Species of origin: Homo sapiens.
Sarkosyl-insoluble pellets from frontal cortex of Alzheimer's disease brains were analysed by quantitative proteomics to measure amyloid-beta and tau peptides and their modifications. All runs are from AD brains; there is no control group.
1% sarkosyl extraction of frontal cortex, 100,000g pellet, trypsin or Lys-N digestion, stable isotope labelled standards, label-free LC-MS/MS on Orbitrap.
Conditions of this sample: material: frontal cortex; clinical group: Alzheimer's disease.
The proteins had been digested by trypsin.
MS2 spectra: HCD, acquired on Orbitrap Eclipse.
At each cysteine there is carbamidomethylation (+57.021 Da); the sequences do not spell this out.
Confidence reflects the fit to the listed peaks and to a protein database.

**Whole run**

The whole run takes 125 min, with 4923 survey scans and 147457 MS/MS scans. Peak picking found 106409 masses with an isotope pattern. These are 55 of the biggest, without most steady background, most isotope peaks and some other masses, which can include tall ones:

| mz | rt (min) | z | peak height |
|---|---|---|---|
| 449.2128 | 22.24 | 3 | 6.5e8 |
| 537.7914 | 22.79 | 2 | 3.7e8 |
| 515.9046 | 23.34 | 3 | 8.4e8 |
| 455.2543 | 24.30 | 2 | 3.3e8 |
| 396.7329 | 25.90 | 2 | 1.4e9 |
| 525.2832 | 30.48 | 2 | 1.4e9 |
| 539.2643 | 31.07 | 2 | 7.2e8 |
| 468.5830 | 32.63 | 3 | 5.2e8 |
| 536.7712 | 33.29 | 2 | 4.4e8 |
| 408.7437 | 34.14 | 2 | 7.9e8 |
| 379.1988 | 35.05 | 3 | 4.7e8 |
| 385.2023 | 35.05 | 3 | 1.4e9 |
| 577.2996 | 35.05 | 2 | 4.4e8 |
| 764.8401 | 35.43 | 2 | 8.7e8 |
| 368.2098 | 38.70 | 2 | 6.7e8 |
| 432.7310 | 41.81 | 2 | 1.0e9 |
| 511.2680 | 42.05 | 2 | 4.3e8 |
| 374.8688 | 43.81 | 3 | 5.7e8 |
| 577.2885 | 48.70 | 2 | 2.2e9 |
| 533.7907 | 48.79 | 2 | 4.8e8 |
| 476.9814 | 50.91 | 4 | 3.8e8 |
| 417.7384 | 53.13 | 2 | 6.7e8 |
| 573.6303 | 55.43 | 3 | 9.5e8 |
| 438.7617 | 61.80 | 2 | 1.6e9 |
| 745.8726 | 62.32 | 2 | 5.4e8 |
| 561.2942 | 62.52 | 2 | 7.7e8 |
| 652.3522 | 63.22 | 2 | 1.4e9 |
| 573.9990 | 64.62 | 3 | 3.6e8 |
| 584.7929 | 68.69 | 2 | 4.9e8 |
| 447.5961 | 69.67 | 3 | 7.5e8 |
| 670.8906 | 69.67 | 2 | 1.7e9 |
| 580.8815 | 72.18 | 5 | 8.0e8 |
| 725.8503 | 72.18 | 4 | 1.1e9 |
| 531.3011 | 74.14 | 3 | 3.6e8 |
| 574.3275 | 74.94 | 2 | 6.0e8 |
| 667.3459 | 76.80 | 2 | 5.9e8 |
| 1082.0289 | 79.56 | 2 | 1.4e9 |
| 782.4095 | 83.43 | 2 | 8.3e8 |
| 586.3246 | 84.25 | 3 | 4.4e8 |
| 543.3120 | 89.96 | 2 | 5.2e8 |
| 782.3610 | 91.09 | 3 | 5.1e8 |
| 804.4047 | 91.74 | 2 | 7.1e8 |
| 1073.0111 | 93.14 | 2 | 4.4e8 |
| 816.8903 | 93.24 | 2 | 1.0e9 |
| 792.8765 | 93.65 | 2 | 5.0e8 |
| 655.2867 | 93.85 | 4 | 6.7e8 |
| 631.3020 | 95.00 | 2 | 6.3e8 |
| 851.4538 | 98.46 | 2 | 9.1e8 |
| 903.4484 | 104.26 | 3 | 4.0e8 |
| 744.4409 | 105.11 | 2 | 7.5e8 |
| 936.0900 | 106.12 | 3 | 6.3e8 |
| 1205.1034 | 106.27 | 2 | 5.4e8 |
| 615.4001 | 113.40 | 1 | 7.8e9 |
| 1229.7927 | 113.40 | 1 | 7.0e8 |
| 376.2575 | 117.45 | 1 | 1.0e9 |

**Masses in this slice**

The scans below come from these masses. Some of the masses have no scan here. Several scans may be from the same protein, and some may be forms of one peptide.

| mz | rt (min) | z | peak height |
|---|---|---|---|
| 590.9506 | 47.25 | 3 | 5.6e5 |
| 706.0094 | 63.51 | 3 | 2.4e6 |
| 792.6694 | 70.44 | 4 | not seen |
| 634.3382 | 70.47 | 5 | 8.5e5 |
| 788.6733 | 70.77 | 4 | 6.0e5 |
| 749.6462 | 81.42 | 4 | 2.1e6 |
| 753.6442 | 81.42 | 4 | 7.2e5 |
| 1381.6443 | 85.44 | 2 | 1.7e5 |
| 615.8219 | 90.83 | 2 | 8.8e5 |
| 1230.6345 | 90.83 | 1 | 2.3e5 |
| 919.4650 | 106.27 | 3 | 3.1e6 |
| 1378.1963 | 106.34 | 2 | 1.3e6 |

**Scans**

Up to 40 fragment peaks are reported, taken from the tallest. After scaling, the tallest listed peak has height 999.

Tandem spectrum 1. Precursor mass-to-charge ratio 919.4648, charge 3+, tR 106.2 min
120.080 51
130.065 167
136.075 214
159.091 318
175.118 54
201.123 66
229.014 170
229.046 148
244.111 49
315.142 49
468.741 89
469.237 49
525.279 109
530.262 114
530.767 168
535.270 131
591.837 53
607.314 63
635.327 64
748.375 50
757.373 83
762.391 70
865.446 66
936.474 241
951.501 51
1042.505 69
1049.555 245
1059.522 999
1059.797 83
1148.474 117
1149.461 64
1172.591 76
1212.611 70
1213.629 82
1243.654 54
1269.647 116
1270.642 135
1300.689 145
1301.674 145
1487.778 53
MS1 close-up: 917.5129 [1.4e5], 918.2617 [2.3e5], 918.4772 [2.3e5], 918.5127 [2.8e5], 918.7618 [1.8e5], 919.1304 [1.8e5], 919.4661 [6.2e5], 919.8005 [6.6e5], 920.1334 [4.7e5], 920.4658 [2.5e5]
First choice: VPSAGADGPLALYGWGALPAENISLCR picked at isotope +1 90%
Ion assignments: y1 175.12, y4 535.27, y6 762.39, y9 1059.52, y9^2+ 530.26, y10 1172.59, y11 1243.65, y12 1300.69, b10 865.45, b11 936.47, b12 1049.56, b13 1212.61, b14 1269.65, y9-NH3 1042.51, IS internal 201.12, WGA internal 315.14, imm Y 136.08, imm W 159.09, y9^2+ M+1 530.77, b14 M+1 1270.64

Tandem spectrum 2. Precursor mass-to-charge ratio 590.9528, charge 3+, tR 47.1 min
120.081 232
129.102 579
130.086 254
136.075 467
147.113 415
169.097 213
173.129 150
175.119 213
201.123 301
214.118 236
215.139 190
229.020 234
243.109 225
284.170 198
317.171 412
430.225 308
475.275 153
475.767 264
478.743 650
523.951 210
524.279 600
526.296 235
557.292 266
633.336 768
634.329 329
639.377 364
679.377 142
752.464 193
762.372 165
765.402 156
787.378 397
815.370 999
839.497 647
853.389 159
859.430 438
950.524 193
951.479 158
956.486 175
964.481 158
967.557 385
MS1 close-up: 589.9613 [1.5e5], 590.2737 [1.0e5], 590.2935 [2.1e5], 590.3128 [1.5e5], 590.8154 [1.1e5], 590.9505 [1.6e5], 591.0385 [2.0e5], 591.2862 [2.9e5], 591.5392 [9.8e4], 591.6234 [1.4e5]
First choice: YGPRDPEPPEPPTYR 90%
Ion assignments: y1 175.12, y5 633.34, y5^2+ 317.17, y6 762.37, y7 859.43, y7^2+ 430.23, y8 956.49, y8^2+ 478.74, b7 815.37, a7 787.38, imm Y 136.08

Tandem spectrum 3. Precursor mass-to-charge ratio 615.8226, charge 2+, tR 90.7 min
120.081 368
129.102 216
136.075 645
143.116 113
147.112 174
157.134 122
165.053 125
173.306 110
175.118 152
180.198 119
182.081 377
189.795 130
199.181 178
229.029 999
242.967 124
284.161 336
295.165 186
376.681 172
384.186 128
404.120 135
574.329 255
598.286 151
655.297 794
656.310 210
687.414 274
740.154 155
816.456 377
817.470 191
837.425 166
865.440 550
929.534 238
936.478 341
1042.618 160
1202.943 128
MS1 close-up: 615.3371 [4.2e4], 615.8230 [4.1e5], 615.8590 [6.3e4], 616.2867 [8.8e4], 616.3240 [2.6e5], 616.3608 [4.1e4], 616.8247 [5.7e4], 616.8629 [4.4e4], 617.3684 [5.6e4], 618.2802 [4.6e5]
First choice: VPSAGADGPLALY 99%
Ion assignments: y1 182.08, y2 295.17, b3 284.16, b7 598.29, b8 655.30, b10 865.44, b11 936.48, PSAGA internal 384.19, imm Y 136.08

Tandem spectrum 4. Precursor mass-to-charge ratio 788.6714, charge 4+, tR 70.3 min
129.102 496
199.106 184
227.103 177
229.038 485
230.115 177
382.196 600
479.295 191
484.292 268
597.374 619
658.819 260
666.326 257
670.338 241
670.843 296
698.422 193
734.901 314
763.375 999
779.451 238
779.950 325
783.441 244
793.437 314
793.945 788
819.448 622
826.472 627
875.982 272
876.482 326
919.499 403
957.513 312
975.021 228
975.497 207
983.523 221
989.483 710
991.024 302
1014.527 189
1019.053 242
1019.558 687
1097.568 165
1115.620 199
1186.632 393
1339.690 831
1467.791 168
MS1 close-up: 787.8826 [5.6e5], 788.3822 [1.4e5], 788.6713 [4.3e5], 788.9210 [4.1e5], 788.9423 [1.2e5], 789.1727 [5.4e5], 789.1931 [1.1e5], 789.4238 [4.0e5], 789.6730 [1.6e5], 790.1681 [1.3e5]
First choice: RDVLITQMGTAQSIGLKPGPVPEPGAEPHR 99%
Ion assignments: y6 666.33, y7 763.38, y7^2+ 382.20, y9 989.48, y13 1339.69, y13^2+ 670.34, y14 1467.79, y16^2+ 819.45, y17^2+ 875.98, y18^2+ 919.50, y19^2+ 983.52, y20^2+ 1019.05, b4 484.29, b5 597.37, b6 698.42, b7 826.47, b8 957.51, b9 1014.53, b11 1186.63, b10-H2O 1097.57, b19-H2O^2+ 975.02, PE-CO internal 199.11, PE internal 227.10, TQ internal 230.12, y13^2+ M+1 670.84, y17^2+ M+1 876.48

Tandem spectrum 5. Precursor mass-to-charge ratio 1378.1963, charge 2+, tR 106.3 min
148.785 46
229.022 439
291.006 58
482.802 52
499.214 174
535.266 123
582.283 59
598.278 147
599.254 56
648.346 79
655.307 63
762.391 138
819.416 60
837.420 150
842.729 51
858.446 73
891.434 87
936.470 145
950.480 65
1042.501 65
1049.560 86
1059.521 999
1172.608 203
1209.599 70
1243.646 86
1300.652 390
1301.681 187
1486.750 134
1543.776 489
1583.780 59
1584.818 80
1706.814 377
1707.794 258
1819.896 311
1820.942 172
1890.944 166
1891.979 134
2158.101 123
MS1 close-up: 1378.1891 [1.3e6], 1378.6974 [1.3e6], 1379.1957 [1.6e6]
Against scan 3, this peptide measures about 1524.75 Da heavier. Recurring here: scan 3's b7, b8 and b11. Moved by the same mass: scan 3's y1 to 1706.81 (y15 here), y2 to 1819.90 (y16 here).
First choice: VPSAGADGPLALYGWGALPAENISLCR 99%
Ion assignments: y4 535.27, y5 648.35, y6 762.39, y7 891.43, y9 1059.52, y10 1172.61, y11 1243.65, y12 1300.65, y13 1486.75, y14 1543.78, y15 1706.81, y16 1819.90, y17 1890.94, y20 2158.10, b7 598.28, b8 655.31, b11 936.47, b12 1049.56, b17 1583.78, y9-NH3 1042.50, PSAGAD internal 499.21

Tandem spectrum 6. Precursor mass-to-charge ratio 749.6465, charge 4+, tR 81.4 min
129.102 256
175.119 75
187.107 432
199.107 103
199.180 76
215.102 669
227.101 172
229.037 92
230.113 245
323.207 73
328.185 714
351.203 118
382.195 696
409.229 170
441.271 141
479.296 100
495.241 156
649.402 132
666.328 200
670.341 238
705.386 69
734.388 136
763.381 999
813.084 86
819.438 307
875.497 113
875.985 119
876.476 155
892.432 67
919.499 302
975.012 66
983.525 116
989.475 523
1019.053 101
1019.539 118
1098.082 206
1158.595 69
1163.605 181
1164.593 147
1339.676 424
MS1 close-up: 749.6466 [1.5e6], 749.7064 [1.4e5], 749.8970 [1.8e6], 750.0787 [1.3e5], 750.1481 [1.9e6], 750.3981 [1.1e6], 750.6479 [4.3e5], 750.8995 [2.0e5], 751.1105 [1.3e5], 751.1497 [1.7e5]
Relative to scan 4, this peptide measures about 156.10 Da lighter. Shared peaks include scan 4's y9, y13, y13^2+, y16^2+, y17^2+, y18^2+, y19^2+ and y20^2+. Shifted by that mass: scan 4's b4 to 328.19 (b3 here), b5 to 441.27 (b4 here).
First choice: DVLITQMGTAQSIGLKPGPVPEPGAEPHR 99%
Ion assignments: y1 175.12, y3 409.23, y6 666.33, y7 763.38, y7^2+ 382.20, y8 892.43, y9 989.48, y9^2+ 495.24, y13 1339.68, y13^2+ 670.34, y14^2+ 734.39, y16^2+ 819.44, y17^2+ 875.99, y18^2+ 919.50, y19^2+ 983.53, y20^2+ 1019.05, y22^2+ 1098.08, y23^2+ 1163.61, b2 215.10, b3 328.19, b4 441.27, b11 1158.60, y19-NH3^2+ 975.01, a2 187.11, PE-CO internal 199.11, PE internal 227.10, TQ internal 230.11, PGPV internal 351.20

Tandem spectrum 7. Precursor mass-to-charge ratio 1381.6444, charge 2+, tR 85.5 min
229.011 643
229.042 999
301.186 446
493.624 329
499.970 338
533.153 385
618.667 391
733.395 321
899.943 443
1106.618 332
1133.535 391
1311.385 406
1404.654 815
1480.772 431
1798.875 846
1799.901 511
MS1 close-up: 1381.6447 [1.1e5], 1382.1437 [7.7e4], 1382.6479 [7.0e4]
First choice: AYSYFASSSPPLSPSSPSESPTFSPGK 60%
Ion assignments: y3 301.19, y11 1133.54, y14 1404.65, y18 1798.88, y18^2+ 899.94

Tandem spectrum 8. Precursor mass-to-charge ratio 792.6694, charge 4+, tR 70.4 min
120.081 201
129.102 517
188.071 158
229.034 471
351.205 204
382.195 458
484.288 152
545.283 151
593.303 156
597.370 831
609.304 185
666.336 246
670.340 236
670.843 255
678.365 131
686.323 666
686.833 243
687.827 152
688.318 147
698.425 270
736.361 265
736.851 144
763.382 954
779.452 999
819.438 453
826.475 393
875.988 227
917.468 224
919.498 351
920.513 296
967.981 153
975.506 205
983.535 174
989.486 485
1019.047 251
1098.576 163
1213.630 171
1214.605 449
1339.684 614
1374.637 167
Compared with scan 4, this peptide measures about 15.99 Da heavier. Recurring here: that scan's y9, y13, y13^2+, y16^2+, y17^2+, y18^2+, y19^2+ and y20^2+.
First choice: RDVLITQM(+15.99)GTAQSIGLKPGPVPEPGAEPHR 99%
Ion assignments: y5 609.30, y6 666.34, y7 763.38, y7^2+ 382.20, y9 989.49, y11^2+ 593.30, y13 1339.68, y13^2+ 670.34, y16^2+ 819.44, y17^2+ 875.99, y18^2+ 919.50, y19^2+ 983.54, y20^2+ 1019.05, b4 484.29, b5 597.37, b6 698.43, b7 826.48, PGPV internal 351.21, y13^2+ M+1 670.84

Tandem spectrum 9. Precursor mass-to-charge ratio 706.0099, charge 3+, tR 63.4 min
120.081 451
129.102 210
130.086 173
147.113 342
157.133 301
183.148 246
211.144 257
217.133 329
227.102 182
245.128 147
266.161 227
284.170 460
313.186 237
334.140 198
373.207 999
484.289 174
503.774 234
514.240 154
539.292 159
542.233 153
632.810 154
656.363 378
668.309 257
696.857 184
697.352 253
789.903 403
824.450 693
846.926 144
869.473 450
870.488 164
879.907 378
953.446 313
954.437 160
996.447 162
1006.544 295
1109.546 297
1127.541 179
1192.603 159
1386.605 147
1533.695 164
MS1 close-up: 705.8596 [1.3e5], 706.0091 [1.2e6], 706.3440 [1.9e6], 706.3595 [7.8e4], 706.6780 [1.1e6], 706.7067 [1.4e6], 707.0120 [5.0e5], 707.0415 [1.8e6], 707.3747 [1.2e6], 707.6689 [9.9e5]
First choice: LPFGSSCTGTFHPAPSVPEK 90%
Ion assignments: y1 147.11, y3 373.21, y6 656.36, y8 824.45, y17^2+ 879.91, y18^2+ 953.45, b2 211.14, y1-H2O 129.10, y1-NH3 130.09, y11-NH3 1192.60, a2 183.15, PF-CO internal 217.13, PE internal 227.10, PF internal 245.13, imm F 120.08

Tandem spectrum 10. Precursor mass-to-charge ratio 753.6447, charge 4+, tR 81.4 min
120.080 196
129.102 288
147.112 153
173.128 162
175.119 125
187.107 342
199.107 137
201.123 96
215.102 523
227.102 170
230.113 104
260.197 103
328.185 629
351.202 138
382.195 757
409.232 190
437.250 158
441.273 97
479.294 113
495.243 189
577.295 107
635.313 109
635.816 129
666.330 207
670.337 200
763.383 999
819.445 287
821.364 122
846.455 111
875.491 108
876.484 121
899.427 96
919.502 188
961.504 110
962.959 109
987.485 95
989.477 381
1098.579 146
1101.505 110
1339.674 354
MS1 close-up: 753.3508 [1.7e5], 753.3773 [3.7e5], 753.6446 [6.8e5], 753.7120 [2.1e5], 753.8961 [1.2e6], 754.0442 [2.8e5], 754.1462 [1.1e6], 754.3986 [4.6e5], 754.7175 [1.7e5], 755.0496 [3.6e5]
Relative to scan 6, the neutral mass is about 15.99 Da heavier. The peaks in common include scan 6's y7, y7^2+, y9, y9^2+, y13, y13^2+, y16^2+ and y18^2+.
First choice: DVLITQM(+15.99)GTAQSIGLKPGPVPEPGAEPHR 90%
Ion assignments: y1 175.12, y3 409.23, y6 666.33, y7 763.38, y7^2+ 382.20, y9 989.48, y9^2+ 495.24, y13 1339.67, y13^2+ 670.34, y16^2+ 819.45, y18^2+ 919.50, b2 215.10, b3 328.19, b4 441.27, a2 187.11, SI-CO internal 173.13, PE-CO internal 199.11, SI internal 201.12, PE internal 227.10, TQ internal 230.11, PGPV internal 351.20, PGPVPE internal 577.30

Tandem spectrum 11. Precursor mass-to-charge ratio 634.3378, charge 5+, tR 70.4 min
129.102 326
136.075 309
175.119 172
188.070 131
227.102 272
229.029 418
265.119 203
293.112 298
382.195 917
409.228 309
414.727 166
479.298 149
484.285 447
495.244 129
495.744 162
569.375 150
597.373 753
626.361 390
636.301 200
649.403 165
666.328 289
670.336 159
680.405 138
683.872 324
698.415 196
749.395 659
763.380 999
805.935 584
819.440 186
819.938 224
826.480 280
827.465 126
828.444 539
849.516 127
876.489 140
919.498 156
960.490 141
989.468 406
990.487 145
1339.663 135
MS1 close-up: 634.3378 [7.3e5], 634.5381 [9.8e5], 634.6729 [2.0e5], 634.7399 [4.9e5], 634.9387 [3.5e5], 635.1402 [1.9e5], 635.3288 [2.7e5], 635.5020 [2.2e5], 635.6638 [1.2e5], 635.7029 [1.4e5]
Same neutral mass as scan 8, in a different charge state and at about the same time. Recurring here: scan 8's y6, y7, y7^2+, y9, y13, y13^2+, y16^2+ and y18^2+.
First choice: RDVLITQM(+15.99)GTAQSIGLKPGPVPEPGAEPHR 90%
Ion assignments: y1 175.12, y3 409.23, y6 666.33, y7 763.38, y7^2+ 382.20, y9 989.47, y9^2+ 495.24, y13 1339.66, y13^2+ 670.34, y16^2+ 819.44, y18^2+ 919.50, b4 484.29, b5 597.37, b6 698.42, b7 826.48, b6-H2O 680.41, a5 569.38, PE internal 227.10, y16^2+ M+1 819.94

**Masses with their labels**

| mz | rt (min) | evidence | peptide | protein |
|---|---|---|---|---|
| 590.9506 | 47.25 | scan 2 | YGPRDPEPPEPPTYR | BSN |
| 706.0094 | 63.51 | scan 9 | LPFGSSCTGTFHPAPSVPEK | BSN |
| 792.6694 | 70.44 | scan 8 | RDVLITQM(+15.99)GTAQSIGLKPGPVPEPGAEPHR | BSN |
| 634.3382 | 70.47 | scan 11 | RDVLITQM(+15.99)GTAQSIGLKPGPVPEPGAEPHR | BSN |
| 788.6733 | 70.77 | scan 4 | RDVLITQMGTAQSIGLKPGPVPEPGAEPHR | BSN |
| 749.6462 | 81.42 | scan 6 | DVLITQMGTAQSIGLKPGPVPEPGAEPHR | BSN |
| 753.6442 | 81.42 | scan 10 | DVLITQM(+15.99)GTAQSIGLKPGPVPEPGAEPHR | BSN |
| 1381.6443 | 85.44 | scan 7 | AYSYFASSSPPLSPSSPSESPTFSPGK (uncertain) | BSN, if the peptide is right |
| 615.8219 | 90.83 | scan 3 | VPSAGADGPLALY | BSN |
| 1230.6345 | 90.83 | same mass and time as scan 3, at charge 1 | VPSAGADGPLALY | BSN |
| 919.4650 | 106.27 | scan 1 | VPSAGADGPLALYGWGALPAENISLCR picked at isotope +1 | BSN |
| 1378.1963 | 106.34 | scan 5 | VPSAGADGPLALYGWGALPAENISLCR | BSN |

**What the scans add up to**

- Scans 1, 2, 3, 4, 5, 6, 8, 9, 10 and 11: 6 peptides of Protein bassoon (BSN, Q9UPA5). These scans cover residues 1618-1644, 1814-1843, 1907-1926 and 1942-1956 of its 3926 residues. Scan 7 may belong here too.